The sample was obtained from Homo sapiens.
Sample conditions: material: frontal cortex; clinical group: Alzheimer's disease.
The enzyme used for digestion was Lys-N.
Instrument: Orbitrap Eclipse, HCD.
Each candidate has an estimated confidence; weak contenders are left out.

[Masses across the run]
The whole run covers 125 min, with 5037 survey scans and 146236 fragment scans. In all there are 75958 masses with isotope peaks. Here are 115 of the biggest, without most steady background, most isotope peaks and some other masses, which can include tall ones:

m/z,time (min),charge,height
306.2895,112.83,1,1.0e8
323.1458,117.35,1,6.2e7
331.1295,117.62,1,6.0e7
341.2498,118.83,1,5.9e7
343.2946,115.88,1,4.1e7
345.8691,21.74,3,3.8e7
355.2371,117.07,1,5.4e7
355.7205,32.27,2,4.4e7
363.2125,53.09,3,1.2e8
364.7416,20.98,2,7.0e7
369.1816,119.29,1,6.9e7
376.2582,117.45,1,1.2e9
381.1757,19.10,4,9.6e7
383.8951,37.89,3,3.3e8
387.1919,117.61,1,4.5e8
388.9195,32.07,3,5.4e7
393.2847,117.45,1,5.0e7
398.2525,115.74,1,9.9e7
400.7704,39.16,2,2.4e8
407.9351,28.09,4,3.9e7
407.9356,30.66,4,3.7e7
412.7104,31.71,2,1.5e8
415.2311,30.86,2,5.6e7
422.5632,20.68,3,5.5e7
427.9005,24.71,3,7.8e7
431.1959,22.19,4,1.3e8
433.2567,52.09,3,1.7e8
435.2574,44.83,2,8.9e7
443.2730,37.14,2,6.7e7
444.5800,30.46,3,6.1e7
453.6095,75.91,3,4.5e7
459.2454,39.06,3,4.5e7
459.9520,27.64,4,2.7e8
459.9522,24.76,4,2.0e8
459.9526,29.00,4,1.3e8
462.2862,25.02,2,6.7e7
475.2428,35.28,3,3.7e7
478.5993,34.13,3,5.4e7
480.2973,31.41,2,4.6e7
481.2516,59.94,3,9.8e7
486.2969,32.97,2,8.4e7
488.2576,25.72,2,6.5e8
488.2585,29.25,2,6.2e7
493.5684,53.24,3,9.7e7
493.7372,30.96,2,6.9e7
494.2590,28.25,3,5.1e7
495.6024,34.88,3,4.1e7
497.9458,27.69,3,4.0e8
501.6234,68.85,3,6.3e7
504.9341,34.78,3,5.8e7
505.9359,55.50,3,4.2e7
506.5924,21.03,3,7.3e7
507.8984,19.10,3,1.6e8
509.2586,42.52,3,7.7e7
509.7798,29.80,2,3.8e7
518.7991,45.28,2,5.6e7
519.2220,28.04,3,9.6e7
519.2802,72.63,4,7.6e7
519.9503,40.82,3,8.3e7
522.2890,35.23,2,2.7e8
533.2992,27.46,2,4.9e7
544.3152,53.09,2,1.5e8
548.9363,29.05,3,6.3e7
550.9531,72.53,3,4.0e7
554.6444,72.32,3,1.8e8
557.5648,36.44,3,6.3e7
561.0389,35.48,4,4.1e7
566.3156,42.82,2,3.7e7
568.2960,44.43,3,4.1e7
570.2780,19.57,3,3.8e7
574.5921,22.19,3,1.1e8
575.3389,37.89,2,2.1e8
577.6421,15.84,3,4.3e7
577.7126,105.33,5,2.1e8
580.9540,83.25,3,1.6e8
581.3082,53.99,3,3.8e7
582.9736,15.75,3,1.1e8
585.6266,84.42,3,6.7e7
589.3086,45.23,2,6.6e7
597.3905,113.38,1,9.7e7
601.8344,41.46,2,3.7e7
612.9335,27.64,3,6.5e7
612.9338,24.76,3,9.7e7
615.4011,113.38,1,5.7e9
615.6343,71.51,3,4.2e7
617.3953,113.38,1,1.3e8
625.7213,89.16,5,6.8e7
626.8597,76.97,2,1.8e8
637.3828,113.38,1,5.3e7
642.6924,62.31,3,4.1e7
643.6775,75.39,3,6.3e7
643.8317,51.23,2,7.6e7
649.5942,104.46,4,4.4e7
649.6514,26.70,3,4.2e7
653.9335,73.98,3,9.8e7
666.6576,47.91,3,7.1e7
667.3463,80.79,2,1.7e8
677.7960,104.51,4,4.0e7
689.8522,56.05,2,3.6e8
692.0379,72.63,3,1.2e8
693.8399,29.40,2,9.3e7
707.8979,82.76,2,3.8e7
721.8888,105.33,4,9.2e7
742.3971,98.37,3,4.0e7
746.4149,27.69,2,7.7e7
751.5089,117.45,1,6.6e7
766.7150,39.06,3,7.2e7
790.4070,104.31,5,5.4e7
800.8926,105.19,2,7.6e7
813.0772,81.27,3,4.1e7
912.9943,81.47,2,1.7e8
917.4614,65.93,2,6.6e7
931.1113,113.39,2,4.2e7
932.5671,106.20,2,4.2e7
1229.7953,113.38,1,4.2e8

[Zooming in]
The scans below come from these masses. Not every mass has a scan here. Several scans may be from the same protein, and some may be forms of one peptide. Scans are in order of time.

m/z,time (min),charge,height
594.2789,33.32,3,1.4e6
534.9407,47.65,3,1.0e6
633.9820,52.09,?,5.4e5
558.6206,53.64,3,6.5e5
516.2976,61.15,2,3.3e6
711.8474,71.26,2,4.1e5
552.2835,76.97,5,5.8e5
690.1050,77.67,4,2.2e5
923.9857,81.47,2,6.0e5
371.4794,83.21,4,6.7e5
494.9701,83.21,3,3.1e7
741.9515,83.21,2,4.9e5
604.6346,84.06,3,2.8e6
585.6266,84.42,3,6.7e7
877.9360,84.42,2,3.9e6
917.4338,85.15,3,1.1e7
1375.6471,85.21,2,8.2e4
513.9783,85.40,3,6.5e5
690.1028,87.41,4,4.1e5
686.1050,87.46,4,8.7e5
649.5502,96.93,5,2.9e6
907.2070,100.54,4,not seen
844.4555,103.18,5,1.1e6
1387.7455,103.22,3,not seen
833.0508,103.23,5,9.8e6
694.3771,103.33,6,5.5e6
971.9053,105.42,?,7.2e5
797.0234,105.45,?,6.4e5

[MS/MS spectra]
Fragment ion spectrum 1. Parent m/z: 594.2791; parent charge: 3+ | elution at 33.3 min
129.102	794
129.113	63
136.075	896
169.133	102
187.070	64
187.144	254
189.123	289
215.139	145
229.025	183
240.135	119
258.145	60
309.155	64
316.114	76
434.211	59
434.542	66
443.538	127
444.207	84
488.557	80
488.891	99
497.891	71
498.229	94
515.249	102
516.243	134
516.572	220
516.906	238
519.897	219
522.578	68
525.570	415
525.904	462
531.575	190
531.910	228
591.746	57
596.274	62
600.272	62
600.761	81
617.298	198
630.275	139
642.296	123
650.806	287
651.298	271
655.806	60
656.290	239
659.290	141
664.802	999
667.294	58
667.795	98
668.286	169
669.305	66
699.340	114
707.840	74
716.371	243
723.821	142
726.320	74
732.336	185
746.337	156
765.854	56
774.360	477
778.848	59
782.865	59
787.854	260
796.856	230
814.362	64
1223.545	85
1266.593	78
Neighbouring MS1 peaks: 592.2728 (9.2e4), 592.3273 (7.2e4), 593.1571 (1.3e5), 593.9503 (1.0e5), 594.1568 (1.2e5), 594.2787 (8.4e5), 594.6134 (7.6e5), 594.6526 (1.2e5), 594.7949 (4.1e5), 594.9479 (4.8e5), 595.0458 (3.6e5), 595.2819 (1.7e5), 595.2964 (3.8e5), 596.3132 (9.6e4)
Suggested sequence: KEDAAN[Deamidated]NYARGHYTIG - 0.90; alternatively KEDAANN[Deamidated]YARGHYTIG - 0.05
Source protein: Tubulin alpha-1A chain (TUBA1A, Q71U36) (or a close relative)
Ions assigned (top candidate):
immonium R 129.113
immonium Y 136.075
y2 189.123
b2-H2O 240.135
b2 258.145
EDA internal 316.114
b4 444.207
b5-NH3 498.229
b5 515.249
b11++ 596.274
b6 630.275
b12-H2O++ 655.806
b12-NH3++ 656.290
b12++ 664.802
y12++ 669.305
b13++ 746.337
b14-H2O++ 787.854
b14++ 796.856
y11 1266.593

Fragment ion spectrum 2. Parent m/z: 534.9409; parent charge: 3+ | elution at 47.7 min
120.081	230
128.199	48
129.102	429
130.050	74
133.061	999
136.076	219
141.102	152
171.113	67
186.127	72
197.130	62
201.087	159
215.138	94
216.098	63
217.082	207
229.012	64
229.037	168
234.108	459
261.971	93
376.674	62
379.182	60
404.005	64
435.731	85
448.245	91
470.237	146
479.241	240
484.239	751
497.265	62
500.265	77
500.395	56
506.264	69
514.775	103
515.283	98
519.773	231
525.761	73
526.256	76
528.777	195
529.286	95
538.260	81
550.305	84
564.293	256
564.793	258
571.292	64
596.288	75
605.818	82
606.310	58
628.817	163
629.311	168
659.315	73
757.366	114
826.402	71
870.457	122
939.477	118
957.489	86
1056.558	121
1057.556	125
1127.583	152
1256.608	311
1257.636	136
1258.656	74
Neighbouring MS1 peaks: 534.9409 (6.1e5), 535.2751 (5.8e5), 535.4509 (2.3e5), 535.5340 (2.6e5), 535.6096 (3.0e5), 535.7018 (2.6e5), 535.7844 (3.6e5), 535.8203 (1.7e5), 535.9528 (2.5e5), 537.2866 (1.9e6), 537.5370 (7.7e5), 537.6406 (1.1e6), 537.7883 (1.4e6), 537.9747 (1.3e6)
Suggested sequence: KAYHEQLSVAEITN - 0.99
Source protein: Tubulin alpha-1A chain (TUBA1A, Q71U36) (or a close relative)
Ions assigned:
y1 133.061
immonium Y 136.076
VA internal 171.113
IT-H2O internal 197.130
AE internal 201.087
IT internal 215.138
y2-H2O 216.098
y2-NH3 217.082
y2 234.108
b6++ 379.182
b7++ 435.731
b8-H2O++ 470.237
b8++ 479.241
b4 500.265
b9-H2O++ 519.773
b9++ 528.777
b10++ 564.293
b10++ iso1 564.793
b11++ 628.817
b5 629.311
b6 757.366
b7 870.457
b8-H2O 939.477
b8 957.489
b9 1056.558
b9 iso1 1057.556
b10 1127.583
b11 1256.608

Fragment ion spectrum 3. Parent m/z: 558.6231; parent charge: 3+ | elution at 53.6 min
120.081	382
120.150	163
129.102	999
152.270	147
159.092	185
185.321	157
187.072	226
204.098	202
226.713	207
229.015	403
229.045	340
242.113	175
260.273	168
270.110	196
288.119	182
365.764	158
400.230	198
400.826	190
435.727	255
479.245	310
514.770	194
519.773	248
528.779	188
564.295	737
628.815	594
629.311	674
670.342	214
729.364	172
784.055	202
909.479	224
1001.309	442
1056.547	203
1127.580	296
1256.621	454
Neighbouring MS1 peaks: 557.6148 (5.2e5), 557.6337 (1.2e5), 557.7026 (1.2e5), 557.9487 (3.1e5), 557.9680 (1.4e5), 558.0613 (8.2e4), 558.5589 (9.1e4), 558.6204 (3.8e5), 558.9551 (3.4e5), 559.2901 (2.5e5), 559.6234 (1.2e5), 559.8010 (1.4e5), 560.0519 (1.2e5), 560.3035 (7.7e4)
Compared with scan 2, the neutral mass is about 71.05 Da heavier. Shared peaks include scan 2's b7++, b8++, b9, b9++, b10, b10++, b11 and b11++.
Suggested sequence: KAYHEQLSVAEITNA - 0.99
Source protein: Tubulin alpha-1A chain (TUBA1A, Q71U36) (or a close relative)
Ions assigned:
y2-NH3 187.072
y2 204.098
y3-NH3 288.119
b7++ 435.727
b8++ 479.245
b9-H2O++ 519.773
b9++ 528.779
b10++ 564.295
b11++ 628.815
b5 629.311
b9 1056.547
b10 1127.580
b11 1256.621

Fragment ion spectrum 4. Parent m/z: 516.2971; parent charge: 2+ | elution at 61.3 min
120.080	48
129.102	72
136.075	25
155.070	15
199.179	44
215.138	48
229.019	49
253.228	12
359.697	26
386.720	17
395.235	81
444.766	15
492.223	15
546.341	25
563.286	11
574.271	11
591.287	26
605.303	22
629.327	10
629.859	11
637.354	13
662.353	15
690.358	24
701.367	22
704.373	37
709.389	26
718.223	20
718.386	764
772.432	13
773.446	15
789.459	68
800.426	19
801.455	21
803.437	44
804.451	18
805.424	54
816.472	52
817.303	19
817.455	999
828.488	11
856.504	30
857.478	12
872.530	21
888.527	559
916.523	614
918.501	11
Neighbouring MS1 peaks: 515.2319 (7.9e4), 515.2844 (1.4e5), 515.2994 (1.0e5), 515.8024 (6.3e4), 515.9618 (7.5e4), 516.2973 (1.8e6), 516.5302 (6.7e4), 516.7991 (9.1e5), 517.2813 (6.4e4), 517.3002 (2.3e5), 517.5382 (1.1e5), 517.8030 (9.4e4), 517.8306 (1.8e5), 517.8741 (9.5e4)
Suggested sequence: LLYRGDVVP - 0.99
Source protein: Tubulin alpha-1A chain (TUBA1A, Q71U36) (or a close relative)
Ions assigned:
immonium Y 136.075
a2 199.179
y2 215.138
b6++ 359.697
YRGD internal 492.223
b4 546.341
b6 718.386
a7 789.459
b7-NH3 800.426
y7 805.424
b7 817.455
a8 888.527
b8 916.523
y8 918.501

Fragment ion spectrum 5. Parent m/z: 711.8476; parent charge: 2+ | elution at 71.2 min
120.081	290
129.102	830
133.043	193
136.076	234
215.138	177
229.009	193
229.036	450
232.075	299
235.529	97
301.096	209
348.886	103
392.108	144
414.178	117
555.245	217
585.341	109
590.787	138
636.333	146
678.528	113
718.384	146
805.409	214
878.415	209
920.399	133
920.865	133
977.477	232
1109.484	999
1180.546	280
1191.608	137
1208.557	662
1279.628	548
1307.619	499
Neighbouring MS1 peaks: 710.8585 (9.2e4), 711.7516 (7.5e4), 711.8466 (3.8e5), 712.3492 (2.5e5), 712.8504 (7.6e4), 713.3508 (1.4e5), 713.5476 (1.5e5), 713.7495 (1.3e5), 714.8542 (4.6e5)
Relative to scan 4, the neutral mass is about 391.10 Da heavier. The peaks in common include scan 4's y2 and y7. Moved by the same mass, divided by the ion's charge: scan 4's b6 to 1109.484 (b9 here), b6++ to 555.245 (b9++ here), b7 to 1208.557 (b10 here), b8 to 1307.619 (b11 here).
Suggested sequence: AC[Carbamidomethyl]C[Carbamidomethyl]LLYRGDVVP - 0.99
Source protein: Tubulin alpha-1A chain (TUBA1A, Q71U36) (or a close relative)
Ions assigned:
immonium C(cam) 133.043
immonium Y 136.076
y2 215.138
b2 232.075
b3 392.108
b9++ 555.245
y7 805.409
b7-NH3 920.399
b9 1109.484
y10 1191.608
b10 1208.557
a11 1279.628
b11 1307.619

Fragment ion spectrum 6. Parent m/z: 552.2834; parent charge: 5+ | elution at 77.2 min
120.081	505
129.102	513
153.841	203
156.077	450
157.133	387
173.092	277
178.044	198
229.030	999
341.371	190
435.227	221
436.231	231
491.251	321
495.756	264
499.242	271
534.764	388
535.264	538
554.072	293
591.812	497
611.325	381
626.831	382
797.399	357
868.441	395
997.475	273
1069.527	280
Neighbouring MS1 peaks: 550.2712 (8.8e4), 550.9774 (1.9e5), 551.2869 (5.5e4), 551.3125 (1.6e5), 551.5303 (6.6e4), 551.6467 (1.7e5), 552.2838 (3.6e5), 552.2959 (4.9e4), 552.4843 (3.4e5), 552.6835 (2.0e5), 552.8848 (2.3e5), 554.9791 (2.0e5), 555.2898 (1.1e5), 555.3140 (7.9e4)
Suggested sequence: KVQRAVC[Carbamidomethyl]M[Oxidation]LSNTTAIAEAWARLDH - 0.90
Source protein: Tubulin alpha-1A chain (TUBA1A, Q71U36) (or a close relative)
Ions assigned:
y1 156.077
b11+++ 435.227
y8++ 499.242
y9++ 534.764
y5 611.325
y11++ 626.831
y6 797.399
y7 868.441
y8 997.475

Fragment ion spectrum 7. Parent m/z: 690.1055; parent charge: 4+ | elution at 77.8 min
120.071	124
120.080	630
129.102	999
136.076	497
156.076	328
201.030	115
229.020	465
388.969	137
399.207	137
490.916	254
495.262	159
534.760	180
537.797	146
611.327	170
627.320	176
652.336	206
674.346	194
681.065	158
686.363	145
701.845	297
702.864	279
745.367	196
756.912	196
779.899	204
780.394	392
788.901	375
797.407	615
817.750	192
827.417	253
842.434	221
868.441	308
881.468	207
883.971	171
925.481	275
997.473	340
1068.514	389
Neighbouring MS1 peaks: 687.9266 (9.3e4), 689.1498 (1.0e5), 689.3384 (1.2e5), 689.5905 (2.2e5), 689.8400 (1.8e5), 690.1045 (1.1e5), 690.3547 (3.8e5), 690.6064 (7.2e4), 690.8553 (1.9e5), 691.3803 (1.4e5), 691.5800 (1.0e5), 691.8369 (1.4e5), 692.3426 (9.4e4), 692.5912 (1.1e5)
The same neutral mass as scan 6, at another charge. The peaks in common include scan 6's y1, y5, y6, y7, y8 and y9++.
Suggested sequence: KVQRAVC[Carbamidomethyl]M[Oxidation]LSNTTAIAEAWARLDH - 0.90
Source protein: Tubulin alpha-1A chain (TUBA1A, Q71U36) (or a close relative)
Ions assigned:
y1 156.076
y6++ 399.207
b8++ 495.262
y9++ 534.760
y5 611.327
b11++ 652.336
b12++ 702.864
b14-H2O++ 779.899
b14++ 788.901
y6 797.407
y7 868.441
y8 997.473
y9 1068.514

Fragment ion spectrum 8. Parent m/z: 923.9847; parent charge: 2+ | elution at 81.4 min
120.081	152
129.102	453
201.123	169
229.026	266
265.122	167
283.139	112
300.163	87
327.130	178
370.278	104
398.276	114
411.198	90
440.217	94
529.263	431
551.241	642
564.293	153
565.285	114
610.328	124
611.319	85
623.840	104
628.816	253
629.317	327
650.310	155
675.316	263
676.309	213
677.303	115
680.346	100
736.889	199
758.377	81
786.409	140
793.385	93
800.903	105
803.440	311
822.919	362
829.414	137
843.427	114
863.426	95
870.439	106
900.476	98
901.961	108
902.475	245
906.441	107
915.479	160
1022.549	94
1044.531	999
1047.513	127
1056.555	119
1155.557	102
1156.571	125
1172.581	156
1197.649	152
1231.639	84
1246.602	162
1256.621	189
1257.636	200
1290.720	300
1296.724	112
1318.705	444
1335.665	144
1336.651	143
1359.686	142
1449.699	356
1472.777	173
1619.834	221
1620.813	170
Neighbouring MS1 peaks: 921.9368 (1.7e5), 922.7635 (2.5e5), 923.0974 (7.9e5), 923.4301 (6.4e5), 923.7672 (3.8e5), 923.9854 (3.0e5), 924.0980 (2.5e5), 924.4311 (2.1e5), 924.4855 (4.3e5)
Suggested sequence: no reliable match

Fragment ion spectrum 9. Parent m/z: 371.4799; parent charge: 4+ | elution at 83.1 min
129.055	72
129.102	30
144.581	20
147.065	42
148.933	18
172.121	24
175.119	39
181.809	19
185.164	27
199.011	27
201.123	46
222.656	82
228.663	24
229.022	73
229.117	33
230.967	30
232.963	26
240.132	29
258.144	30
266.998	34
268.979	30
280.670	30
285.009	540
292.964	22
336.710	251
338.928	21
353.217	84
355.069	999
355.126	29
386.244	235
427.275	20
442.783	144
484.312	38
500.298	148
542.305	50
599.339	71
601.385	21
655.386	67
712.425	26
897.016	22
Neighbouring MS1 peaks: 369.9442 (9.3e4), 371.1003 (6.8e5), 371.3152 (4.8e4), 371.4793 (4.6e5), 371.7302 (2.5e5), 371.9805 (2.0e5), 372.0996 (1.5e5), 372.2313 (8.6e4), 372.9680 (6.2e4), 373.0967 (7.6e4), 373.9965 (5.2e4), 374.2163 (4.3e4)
Suggested sequence: KEIIDLVLDRIR - 0.99
Source protein: Tubulin alpha-1A chain (TUBA1A, Q71U36) (or a close relative)
Ions assigned:
y1 175.119
y3++ 222.656
b2-H2O 240.132
b2 258.144
y5++ 336.710
b3-H2O 353.217
y6++ 386.244
y3-NH3 427.275
y7++ 442.783
b4 484.312
y8++ 500.298
y4-NH3 542.305
b5 599.339
y5-NH3 655.386
b6 712.425

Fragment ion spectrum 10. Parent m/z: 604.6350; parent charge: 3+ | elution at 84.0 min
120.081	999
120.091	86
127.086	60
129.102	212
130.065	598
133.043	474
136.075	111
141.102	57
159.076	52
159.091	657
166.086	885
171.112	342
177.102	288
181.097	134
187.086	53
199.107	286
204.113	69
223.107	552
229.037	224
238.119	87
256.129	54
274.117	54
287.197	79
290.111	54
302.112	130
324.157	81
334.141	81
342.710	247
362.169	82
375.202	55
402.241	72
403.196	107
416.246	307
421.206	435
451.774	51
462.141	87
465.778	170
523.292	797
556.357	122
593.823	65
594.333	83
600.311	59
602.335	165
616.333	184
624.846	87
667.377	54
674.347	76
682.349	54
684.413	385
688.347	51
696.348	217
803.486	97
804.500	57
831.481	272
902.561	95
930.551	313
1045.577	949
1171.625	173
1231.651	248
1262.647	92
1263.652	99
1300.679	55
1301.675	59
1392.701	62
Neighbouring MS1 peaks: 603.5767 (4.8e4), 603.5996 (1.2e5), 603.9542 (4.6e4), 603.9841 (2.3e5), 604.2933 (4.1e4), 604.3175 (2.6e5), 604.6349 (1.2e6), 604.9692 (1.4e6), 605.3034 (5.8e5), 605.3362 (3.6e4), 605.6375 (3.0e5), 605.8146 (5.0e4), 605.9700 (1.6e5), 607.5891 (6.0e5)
Suggested sequence: [Carbamidomethyl]-KRTIQFVDWC[Carbamidomethyl]PTGF - 0.25; alternatively K[Carbamidomethyl]RTIQFVDWC[Carbamidomethyl]PTGF - 0.10
Source protein: Tubulin alpha-1A chain (TUBA1A, Q71U36) (or a close relative), if the peptide is right
Ions assigned (top candidate):
immonium F 120.081
immonium C(cam) 133.043
TG internal 159.076
immonium W 159.091
y1 166.086
PT-CO internal 171.112
PT-H2O internal 181.097
PT internal 199.107
y2 223.107
PTG-H2O internal 238.119
PTG internal 256.129
DW-CO internal 274.117
DW internal 302.112
y3 324.157
b5++ 342.710
FVD internal 362.169
QFV internal 375.202
y4-H2O 403.196
b6++ 416.246
y4 421.206
DWC[Carbamidomethyl] internal 462.141
b7++ 465.778
b8++ 523.292
b4 556.357
b9++ 616.333
b5 684.413
b10++ 696.348
a6 803.486
b6 831.481
a7 902.561
b7 930.551
b8 1045.577
b9 1231.651

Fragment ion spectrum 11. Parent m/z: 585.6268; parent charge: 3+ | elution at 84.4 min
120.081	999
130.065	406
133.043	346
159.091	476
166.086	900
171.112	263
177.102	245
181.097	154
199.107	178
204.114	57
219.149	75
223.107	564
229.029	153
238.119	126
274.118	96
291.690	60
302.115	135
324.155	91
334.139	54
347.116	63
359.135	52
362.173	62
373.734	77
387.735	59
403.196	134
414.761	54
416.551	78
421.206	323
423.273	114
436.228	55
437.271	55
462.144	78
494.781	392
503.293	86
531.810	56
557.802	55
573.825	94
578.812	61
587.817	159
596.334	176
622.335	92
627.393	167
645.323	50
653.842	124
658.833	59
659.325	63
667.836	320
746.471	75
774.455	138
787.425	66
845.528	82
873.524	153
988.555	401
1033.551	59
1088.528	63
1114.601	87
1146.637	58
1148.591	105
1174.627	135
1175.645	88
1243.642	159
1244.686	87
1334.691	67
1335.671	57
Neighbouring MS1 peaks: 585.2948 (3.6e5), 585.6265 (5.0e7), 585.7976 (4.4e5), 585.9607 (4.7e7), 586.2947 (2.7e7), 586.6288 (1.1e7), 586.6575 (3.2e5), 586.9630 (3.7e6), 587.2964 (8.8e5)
Suggested sequence: KRTIQFVDWC[Carbamidomethyl]PTGF - 0.99
Source protein: Tubulin alpha-1A chain (TUBA1A, Q71U36) (or a close relative)
Ions assigned:
immonium F 120.081
immonium C(cam) 133.043
immonium W 159.091
y1 166.086
PT-CO internal 171.112
PT-H2O internal 181.097
PT internal 199.107
y2 223.107
DW-CO internal 274.118
DW internal 302.115
y3 324.155
WC[Carbamidomethyl] internal 347.116
C[Carbamidomethyl]PT internal 359.135
b6++ 387.735
y4-H2O 403.196
y4 421.206
b7++ 437.271
DWC[Carbamidomethyl] internal 462.144
b8++ 494.781
b9-H2O++ 578.812
b9++ 587.817
b5 627.393
b10-H2O++ 658.833
b10-NH3++ 659.325
b10++ 667.836
a6 746.471
b6 774.455
a7 845.528
b7 873.524
b8 988.555
a9 1146.637
b9 1174.627

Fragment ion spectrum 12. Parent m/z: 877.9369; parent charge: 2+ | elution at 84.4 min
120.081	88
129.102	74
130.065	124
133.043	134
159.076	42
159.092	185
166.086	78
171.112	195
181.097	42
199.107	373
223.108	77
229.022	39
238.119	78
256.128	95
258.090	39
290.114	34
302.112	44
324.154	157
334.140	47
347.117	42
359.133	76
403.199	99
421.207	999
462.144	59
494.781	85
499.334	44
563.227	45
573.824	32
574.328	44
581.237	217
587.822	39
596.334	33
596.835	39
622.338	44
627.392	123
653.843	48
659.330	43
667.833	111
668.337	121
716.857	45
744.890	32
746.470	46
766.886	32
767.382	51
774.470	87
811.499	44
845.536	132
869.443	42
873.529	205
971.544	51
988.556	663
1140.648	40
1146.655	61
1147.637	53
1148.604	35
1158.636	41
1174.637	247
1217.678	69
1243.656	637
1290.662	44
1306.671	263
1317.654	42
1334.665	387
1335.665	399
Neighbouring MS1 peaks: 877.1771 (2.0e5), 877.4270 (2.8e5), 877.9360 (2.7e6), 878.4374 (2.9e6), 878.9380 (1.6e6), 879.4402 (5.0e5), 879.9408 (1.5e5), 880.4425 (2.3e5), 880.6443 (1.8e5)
Same neutral mass as scan 11, at another charge and at about the same time. The peaks in common include that scan's b8++, b9, b9++, b10++, y1, y2, y3 and y4.
Suggested sequence: KRTIQFVDWC[Carbamidomethyl]PTGF - 0.99
Source protein: Tubulin alpha-1A chain (TUBA1A, Q71U36) (or a close relative)
Ions assigned:
immonium F 120.081
immonium C(cam) 133.043
TG internal 159.076
immonium W 159.092
y1 166.086
PT-CO internal 171.112
PT-H2O internal 181.097
PT internal 199.107
y2 223.108
PTG-H2O internal 238.119
PTG internal 256.128
C[Carbamidomethyl]P internal 258.090
DW internal 302.112
y3 324.154
WC[Carbamidomethyl] internal 347.117
y4-H2O 403.199
y4 421.207
DWC[Carbamidomethyl] internal 462.144
b8++ 494.781
b4 499.334
y5-H2O 563.227
y5 581.237
b9++ 587.822
b5 627.392
b10++ 667.833
b10++ iso1 668.337
b12++ 766.886
b12++ iso1 767.382
a7 845.536
b7 873.529
b8 988.556
b9 1174.637
a10 1306.671
b10 1334.665
b10 iso1 1335.665

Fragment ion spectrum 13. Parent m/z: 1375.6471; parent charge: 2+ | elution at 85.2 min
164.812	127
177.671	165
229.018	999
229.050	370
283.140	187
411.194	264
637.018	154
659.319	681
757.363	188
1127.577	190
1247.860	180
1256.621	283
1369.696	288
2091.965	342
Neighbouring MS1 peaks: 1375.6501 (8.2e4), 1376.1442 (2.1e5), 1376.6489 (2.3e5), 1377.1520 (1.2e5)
Compared with scan 2, the neutral mass is about 1147.48 Da heavier. Shared peaks include that scan's b6, b10 and b11.
Suggested sequence: KAYHEQLSVAEITNAC[Carbamidomethyl]FEPANQMV - 0.60
Source protein: Tubulin alpha-1A chain (TUBA1A, Q71U36) (or a close relative), if the peptide is right
Ions assigned:
PAN internal 283.140
PANQ internal 411.194
y6 659.319
b6 757.363
b10 1127.577
b11 1256.621
b12 1369.696
b18 2091.965

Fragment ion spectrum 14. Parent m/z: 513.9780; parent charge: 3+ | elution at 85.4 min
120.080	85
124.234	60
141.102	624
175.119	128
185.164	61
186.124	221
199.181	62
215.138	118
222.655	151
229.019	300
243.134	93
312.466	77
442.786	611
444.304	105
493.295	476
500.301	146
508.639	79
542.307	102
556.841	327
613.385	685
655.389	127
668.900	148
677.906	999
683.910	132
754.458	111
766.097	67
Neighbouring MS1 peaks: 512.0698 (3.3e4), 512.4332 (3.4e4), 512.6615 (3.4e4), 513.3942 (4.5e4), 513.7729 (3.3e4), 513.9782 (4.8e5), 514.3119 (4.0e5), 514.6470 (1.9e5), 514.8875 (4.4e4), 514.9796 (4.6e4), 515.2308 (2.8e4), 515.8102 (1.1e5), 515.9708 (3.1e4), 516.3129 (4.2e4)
Against scan 9, the neutral mass is about 57.02 Da heavier. Recurring here: scan 9's y1, y3++, y7++ and y8++.
Suggested sequence: GKEIIDLVLDRIR - 0.99
Source protein: Tubulin alpha-1A chain (TUBA1A, Q71U36) (or a close relative)
Ions assigned:
y1 175.119
b2 186.124
EI-CO internal 215.138
y3++ 222.655
EI internal 243.134
y7++ 442.786
y3 444.304
y8++ 500.301
y4-NH3 542.307
y9++ 556.841
y10++ 613.385
y5-NH3 655.389
y11-H2O++ 668.900
y11++ 677.906
y6-NH3 754.458

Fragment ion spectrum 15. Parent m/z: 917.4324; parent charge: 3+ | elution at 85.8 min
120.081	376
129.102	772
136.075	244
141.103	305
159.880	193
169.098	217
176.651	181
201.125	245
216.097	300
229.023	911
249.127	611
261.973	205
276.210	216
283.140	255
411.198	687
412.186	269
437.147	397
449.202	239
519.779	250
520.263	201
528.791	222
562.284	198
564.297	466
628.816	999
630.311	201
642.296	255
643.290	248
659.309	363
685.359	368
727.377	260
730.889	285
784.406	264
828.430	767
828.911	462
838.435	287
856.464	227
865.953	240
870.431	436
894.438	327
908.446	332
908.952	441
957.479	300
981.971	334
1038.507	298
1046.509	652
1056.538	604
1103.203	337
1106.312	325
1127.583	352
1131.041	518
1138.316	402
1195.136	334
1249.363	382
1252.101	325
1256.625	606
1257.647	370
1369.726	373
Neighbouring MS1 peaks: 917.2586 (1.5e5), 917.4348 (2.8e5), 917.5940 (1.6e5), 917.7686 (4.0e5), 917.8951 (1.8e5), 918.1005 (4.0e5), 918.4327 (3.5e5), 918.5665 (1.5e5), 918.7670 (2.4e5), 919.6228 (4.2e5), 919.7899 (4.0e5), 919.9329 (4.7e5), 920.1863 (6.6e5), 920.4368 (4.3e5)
Against scan 3, this peptide measures about 1076.43 Da heavier. The peaks in common include that scan's b9, b10, b10++, b11 and b11++.
Suggested sequence: KAYHEQLSVAEITNAC[Carbamidomethyl]FEPANQMV - 0.90
Source protein: Tubulin alpha-1A chain (TUBA1A, Q71U36) (or a close relative)
Ions assigned:
immonium F 120.081
immonium Y 136.075
PA-CO internal 141.103
PA internal 169.098
LS internal 201.125
TN internal 216.097
y2 249.127
PAN internal 283.140
PANQ internal 411.198
C[Carbamidomethyl]FE internal 437.147
b9-H2O++ 519.779
b9-NH3++ 520.263
b10++ 564.297
b11++ 628.816
y6-NH3 642.296
y6 659.309
b12++ 685.359
b13-NH3++ 727.377
b14-NH3++ 784.406
b15++ 828.430
b7 870.431
b16++ 908.446
b16++ iso1 908.952
b8 957.479
b17++ 981.971
b18++ 1046.509
b9 1056.538
b10 1127.583
b11 1256.625
b12 1369.726

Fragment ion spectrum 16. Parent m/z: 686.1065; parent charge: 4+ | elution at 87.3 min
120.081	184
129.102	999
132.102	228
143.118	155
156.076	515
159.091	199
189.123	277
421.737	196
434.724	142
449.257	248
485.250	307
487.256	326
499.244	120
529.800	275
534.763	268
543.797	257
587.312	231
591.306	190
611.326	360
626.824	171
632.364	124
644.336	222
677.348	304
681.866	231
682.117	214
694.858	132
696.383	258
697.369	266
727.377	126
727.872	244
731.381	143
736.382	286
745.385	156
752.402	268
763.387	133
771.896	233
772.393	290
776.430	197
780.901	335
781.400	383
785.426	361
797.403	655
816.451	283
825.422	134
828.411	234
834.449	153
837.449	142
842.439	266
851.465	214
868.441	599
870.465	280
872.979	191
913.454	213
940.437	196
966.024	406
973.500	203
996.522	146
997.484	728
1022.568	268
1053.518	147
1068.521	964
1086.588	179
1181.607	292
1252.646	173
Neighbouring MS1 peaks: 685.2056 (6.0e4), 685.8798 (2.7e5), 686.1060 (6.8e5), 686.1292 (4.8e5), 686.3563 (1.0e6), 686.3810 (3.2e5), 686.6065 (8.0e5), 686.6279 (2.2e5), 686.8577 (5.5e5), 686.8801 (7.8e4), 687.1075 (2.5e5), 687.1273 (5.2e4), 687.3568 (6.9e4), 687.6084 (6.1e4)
Against scan 6, this peptide measures about 15.98 Da lighter. The peaks in common include that scan's y1, y5, y6, y7, y8, y8++, y9++ and y11++.
Suggested sequence: KVQRAVC[Carbamidomethyl]MLSNTTAIAEAWARLDH - 0.99
Source protein: Tubulin alpha-1A chain (TUBA1A, Q71U36) (or a close relative)
Ions assigned:
y1 156.076
immonium W 159.091
b7++ 421.737
y7++ 434.724
b8++ 487.256
y8++ 499.244
y9++ 534.763
b9++ 543.797
b10++ 587.312
y10++ 591.306
y5 611.326
y11++ 626.824
b11++ 644.336
y12++ 677.348
b12++ 694.858
y13++ 727.872
b13-H2O++ 736.382
b13++ 745.385
b14-H2O++ 771.896
b14-NH3++ 772.393
b14++ 780.901
b14++ iso1 781.400
y6 797.403
y15++ 828.411
b15++ 837.449
y7 868.441
b8 973.500
y8 997.484
y9 1068.521
b9 1086.588
y10 1181.607
y11 1252.646

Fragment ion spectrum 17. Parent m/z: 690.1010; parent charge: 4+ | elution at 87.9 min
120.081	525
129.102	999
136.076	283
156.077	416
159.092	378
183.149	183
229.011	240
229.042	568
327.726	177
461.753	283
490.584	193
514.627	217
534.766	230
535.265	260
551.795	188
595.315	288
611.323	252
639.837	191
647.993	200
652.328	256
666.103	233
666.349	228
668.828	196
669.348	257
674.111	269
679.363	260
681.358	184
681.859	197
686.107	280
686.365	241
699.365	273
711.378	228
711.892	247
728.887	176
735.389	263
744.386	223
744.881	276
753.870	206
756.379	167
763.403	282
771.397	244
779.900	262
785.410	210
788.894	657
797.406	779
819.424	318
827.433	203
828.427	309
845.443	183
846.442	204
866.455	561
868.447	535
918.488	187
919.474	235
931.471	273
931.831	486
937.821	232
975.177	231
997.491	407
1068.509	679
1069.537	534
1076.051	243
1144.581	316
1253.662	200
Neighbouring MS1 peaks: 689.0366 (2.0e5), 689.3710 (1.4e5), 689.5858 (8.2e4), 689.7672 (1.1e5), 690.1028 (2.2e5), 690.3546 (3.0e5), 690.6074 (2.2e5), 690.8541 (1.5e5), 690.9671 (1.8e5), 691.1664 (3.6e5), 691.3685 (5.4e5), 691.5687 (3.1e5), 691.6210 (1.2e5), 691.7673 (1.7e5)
The same neutral mass as scan 6, in a different charge state, but 11 min later. The peaks in common include scan 6's y1, y5, y6, y7, y8 and y9++.
Suggested sequence: KVQRAVC[Carbamidomethyl]M[Oxidation]LSNTTAIAEAWARLDH - 0.90
Source protein: Tubulin alpha-1A chain (TUBA1A, Q71U36) (or a close relative)
Ions assigned:
y1 156.077
immonium W 159.092
y9++ 534.766
y9++ iso1 535.265
b9++ 551.795
b10++ 595.315
y5 611.323
b11++ 652.328
y12-NH3++ 668.828
b13-H2O++ 744.386
b13-NH3++ 744.881
b14-H2O++ 779.900
b14++ 788.894
y6 797.406
y15++ 828.427
b15++ 845.443
y7 868.447
y8 997.491
y9 1068.509

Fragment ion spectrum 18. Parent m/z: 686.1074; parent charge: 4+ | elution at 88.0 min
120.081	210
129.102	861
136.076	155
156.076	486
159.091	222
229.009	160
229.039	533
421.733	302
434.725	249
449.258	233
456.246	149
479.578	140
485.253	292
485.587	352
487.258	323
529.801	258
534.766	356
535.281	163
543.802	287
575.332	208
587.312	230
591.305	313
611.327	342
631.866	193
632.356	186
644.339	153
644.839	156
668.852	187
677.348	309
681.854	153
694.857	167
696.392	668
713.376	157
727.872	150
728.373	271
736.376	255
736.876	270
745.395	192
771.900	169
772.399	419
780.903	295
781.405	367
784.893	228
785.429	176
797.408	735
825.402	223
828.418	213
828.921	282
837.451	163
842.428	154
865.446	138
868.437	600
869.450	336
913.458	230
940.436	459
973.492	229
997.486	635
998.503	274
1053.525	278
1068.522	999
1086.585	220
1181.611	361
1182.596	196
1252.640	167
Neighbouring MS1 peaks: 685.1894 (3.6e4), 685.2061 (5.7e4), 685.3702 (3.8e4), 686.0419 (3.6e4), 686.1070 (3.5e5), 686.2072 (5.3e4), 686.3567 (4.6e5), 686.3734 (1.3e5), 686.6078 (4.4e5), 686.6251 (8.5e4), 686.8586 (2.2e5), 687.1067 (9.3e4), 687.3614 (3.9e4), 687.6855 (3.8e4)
Same precursor as scan 16. Recurring here: that scan's y9, y9++, y10, y10++, y11, y12++, y13++ and y15++.
Suggested sequence: KVQRAVC[Carbamidomethyl]MLSNTTAIAEAWARLDH - 0.99
Source protein: Tubulin alpha-1A chain (TUBA1A, Q71U36) (or a close relative)
Ions assigned:
y1 156.076
immonium W 159.091
b7++ 421.733
y7++ 434.725
y13+++ 485.587
b8++ 487.258
y9++ 534.766
b9-NH3++ 535.281
b9++ 543.802
b10++ 587.312
y10++ 591.305
y5 611.327
b11++ 644.339
b11++ iso1 644.839
y12++ 677.348
p-NH3++++ 681.854
b12++ 694.857
y13++ 727.872
b13-H2O++ 736.376
b13-NH3++ 736.876
b13++ 745.395
b14-H2O++ 771.900
b14-NH3++ 772.399
b14++ 780.903
b14++ iso1 781.405
y14++ 784.893
y6 797.408
y15++ 828.418
b15-NH3++ 828.921
b15++ 837.451
y7 868.437
b8 973.492
y8 997.486
y9 1068.522
b9 1086.585
y10 1181.611
y11 1252.640

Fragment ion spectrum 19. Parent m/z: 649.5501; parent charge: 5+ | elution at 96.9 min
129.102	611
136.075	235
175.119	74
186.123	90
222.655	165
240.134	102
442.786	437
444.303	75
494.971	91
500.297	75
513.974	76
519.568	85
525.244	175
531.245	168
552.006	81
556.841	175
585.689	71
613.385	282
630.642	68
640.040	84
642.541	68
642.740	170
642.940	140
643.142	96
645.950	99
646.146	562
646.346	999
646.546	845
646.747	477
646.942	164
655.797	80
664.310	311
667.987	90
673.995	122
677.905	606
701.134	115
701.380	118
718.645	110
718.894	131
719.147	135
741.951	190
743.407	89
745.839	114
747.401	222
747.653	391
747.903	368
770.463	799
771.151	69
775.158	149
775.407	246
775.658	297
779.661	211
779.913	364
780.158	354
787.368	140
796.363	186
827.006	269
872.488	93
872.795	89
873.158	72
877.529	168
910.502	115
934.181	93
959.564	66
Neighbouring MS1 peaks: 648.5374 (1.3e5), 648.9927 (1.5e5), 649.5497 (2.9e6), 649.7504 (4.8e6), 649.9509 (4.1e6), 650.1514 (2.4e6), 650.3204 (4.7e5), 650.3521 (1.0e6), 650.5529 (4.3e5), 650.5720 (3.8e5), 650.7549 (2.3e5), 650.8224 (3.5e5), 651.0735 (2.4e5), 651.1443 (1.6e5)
Relative to scan 14, the neutral mass is about 1703.80 Da heavier. Recurring here: that scan's y1, y3, y3++, y7++, y8++, y9++, y10++ and y11++.
Suggested sequence: KEDAANNYARGHYTIGKEIIDLVLDRIR - 0.99
Source protein: Tubulin alpha-1A chain (TUBA1A, Q71U36) (or a close relative)
Ions assigned:
immonium Y 136.075
y1 175.119
GK internal 186.123
y3++ 222.655
b2-H2O 240.134
y7++ 442.786
y3 444.303
y12+++ 494.971
y8++ 500.297
y13+++ 513.974
b14+++ 531.245
y9++ 556.841
y10++ 613.385
b17+++ 630.642
p-H2O^5 645.950
p-NH3^5 646.146
p-NH3^5 iso1 646.346
p-NH3^5 iso2 646.546
p-NH3^5 iso3 646.747
b12-NH3++ 655.797
b12++ 664.310
y11++ 677.905
y12++ 741.951
b13++ 745.839
y13++ 770.463
b14++ 796.363
y14++ 827.006
y22+++ 872.488
y15++ 877.529
y23+++ 910.502
y24+++ 934.181

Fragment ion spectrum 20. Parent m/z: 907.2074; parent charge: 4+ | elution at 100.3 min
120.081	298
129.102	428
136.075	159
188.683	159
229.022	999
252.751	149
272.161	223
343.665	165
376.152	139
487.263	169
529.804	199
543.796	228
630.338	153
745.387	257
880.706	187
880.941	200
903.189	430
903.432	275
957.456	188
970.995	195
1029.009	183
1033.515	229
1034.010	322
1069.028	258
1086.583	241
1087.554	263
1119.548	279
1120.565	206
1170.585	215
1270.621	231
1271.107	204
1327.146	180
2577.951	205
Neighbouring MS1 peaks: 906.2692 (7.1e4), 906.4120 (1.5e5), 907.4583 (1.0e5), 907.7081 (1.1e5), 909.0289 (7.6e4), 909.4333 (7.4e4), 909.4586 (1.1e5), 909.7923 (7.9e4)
Compared with scan 18, the neutral mass is about 884.40 Da heavier. Recurring here: scan 18's b8++, b9, b9++ and b13++. Shifted by that mass, divided by the ion's charge: scan 18's y10++ to 1033.515 (y17++ here), y12++ to 1119.548 (y19++ here), y15++ to 1270.621 (y22++ here).
Suggested sequence: KVQRAVC[Carbamidomethyl]MLSNTTAIAEAWARLDHKFDLM[Oxidation]YA - 0.60
Source protein: Tubulin alpha-1A chain (TUBA1A, Q71U36) (or a close relative), if the peptide is right
Ions assigned:
immonium F 120.081
immonium Y 136.075
DLM[Oxidation] internal 376.152
b8++ 487.263
b9++ 543.796
b13++ 745.387
y7 903.432
y17++ 1033.515
y17++ iso1 1034.010
y18++ 1069.028
b9 1086.583
y19-CH4SO++ 1087.554
y19++ 1119.548
b21-H2O++ 1170.585
y22++ 1270.621
y23++ 1327.146

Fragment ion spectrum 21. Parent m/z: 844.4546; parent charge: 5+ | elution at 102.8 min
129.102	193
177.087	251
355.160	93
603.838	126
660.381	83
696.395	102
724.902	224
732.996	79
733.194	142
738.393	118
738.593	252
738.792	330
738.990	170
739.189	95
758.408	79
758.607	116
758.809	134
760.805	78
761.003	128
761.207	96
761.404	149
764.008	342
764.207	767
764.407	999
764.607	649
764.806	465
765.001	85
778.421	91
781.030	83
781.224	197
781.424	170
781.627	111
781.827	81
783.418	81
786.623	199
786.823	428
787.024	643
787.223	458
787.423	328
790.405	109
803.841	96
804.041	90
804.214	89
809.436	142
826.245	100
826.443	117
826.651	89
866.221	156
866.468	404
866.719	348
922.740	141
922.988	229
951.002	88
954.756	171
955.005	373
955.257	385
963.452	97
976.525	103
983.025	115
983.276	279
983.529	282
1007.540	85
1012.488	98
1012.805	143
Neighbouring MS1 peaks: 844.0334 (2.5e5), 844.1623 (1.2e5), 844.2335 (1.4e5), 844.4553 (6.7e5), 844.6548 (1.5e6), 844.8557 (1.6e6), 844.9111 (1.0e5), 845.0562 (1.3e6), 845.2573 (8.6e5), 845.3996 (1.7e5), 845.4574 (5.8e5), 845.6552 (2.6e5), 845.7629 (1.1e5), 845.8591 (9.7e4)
Suggested sequence: KH[Carbamidomethyl]VPRAVFVDLEPTVIDEVRTGTYRQLFHPEQLITG - 0.20; alternatively KHVPRAVFVD[Carbamidomethyl]LEPTVIDEVRTGTYRQLFHPEQLITG - 0.10
Source protein: Tubulin alpha-1A chain (TUBA1A, Q71U36) (or a close relative), if the peptide is right
Ions assigned (top candidate):
y2 177.087
b10++ 603.838
b11++ 660.381
b12++ 724.902

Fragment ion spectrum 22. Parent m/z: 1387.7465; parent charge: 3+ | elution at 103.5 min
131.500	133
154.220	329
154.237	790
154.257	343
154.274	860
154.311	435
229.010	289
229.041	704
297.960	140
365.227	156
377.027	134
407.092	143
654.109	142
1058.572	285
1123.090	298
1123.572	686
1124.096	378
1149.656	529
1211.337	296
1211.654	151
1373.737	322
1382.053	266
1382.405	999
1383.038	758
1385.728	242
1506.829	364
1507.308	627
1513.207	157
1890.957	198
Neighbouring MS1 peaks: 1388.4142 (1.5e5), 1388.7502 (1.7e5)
Suggested sequence: KHVPRAVFVDLEPTVIDEVRTGTYRQLFHPEQLITG - 0.60
Source protein: Tubulin alpha-1A chain (TUBA1A, Q71U36) (or a close relative), if the peptide is right
Ions assigned:
b3 365.227
y18++ 1058.572
y19++ 1123.090
b10 1149.656
p-NH3+++ 1382.053
y24++ 1385.728

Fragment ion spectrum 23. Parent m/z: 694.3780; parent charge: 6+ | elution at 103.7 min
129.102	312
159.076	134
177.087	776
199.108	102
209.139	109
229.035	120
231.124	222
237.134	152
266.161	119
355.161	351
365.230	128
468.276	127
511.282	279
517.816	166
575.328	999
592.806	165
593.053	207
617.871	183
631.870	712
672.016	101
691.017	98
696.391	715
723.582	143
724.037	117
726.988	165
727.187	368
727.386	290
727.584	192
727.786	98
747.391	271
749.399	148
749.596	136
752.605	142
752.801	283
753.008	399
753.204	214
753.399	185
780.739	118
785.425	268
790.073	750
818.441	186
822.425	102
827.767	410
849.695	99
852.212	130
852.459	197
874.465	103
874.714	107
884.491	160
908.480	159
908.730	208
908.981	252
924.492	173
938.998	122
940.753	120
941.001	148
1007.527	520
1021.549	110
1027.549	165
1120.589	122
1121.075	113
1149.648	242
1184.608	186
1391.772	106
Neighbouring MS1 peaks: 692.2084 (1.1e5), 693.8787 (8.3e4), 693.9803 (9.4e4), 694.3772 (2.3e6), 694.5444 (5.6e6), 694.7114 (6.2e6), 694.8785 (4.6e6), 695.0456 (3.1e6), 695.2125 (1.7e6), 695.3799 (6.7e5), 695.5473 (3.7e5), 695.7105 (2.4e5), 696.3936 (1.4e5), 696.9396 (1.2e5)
Suggested sequence: KHVPRAVFVDLEPTVIDEVRTGTYRQLFHPEQLITG - 0.90
Source protein: Tubulin alpha-1A chain (TUBA1A, Q71U36) (or a close relative)
Ions assigned:
y2-H2O 159.076
y2 177.087
b2 266.161
PEQ internal 355.161
b3 365.230
b8++ 468.276
b9++ 517.816
b10++ 575.328
b11++ 631.870
b12++ 696.391
b24+++ 908.480
b10 1149.648
b12 1391.772

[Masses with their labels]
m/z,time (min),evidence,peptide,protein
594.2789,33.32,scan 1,KEDAAN[Deamidated]NYARGHYTIG (site uncertain),TUBA1A (or a close relative)
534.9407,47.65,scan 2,KAYHEQLSVAEITN,TUBA1A (or a close relative)
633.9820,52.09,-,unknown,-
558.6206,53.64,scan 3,KAYHEQLSVAEITNA,TUBA1A (or a close relative)
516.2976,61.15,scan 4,LLYRGDVVP,TUBA1A (or a close relative)
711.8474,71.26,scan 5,AC[Carbamidomethyl]C[Carbamidomethyl]LLYRGDVVP,TUBA1A (or a close relative)
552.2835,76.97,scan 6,KVQRAVC[Carbamidomethyl]M[Oxidation]LSNTTAIAEAWARLDH,TUBA1A (or a close relative)
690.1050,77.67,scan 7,KVQRAVC[Carbamidomethyl]M[Oxidation]LSNTTAIAEAWARLDH,TUBA1A (or a close relative)
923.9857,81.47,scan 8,unknown,-
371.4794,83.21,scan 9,KEIIDLVLDRIR,TUBA1A (or a close relative)
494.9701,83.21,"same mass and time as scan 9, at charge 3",KEIIDLVLDRIR,TUBA1A (or a close relative)
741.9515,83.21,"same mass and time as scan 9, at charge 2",KEIIDLVLDRIR,TUBA1A (or a close relative)
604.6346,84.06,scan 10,[Carbamidomethyl]-KRTIQFVDWC[Carbamidomethyl]PTGF (only a guess),"TUBA1A (or a close relative), if the peptide is right"
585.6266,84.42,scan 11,KRTIQFVDWC[Carbamidomethyl]PTGF,TUBA1A (or a close relative)
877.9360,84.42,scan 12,KRTIQFVDWC[Carbamidomethyl]PTGF,TUBA1A (or a close relative)
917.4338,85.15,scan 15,KAYHEQLSVAEITNAC[Carbamidomethyl]FEPANQMV,TUBA1A (or a close relative)
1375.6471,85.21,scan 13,KAYHEQLSVAEITNAC[Carbamidomethyl]FEPANQMV (uncertain),"TUBA1A (or a close relative), if the peptide is right"
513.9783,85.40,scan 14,GKEIIDLVLDRIR,TUBA1A (or a close relative)
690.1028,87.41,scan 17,KVQRAVC[Carbamidomethyl]M[Oxidation]LSNTTAIAEAWARLDH,TUBA1A (or a close relative)
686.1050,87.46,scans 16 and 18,KVQRAVC[Carbamidomethyl]MLSNTTAIAEAWARLDH,TUBA1A (or a close relative)
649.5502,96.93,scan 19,KEDAANNYARGHYTIGKEIIDLVLDRIR,TUBA1A (or a close relative)
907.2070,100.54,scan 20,KVQRAVC[Carbamidomethyl]MLSNTTAIAEAWARLDHKFDLM[Oxidation]YA (uncertain),"TUBA1A (or a close relative), if the peptide is right"
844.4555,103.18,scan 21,KH[Carbamidomethyl]VPRAVFVDLEPTVIDEVRTGTYRQLFHPEQLITG (only a guess),"TUBA1A (or a close relative), if the peptide is right"
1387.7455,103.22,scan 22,KHVPRAVFVDLEPTVIDEVRTGTYRQLFHPEQLITG (uncertain),"TUBA1A (or a close relative), if the peptide is right"
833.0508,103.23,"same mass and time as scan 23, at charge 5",KHVPRAVFVDLEPTVIDEVRTGTYRQLFHPEQLITG,TUBA1A (or a close relative)
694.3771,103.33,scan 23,KHVPRAVFVDLEPTVIDEVRTGTYRQLFHPEQLITG,TUBA1A (or a close relative)
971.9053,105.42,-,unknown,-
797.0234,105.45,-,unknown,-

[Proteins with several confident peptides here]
- Scans 1, 2, 3, 4, 5, 6, 7, 9, 11, 12, 14, 15, 16, 17, 18, 19 and 23: 12 peptides of Tubulin alpha-1A chain (TUBA1A, Q71U36). These scans cover residues 60-123, 280-303, 314-325, 338-351 and 370-393 of its 451 residues. Each could also come from a close relative. Scans 10, 13, 20, 21 and 22 may belong here too.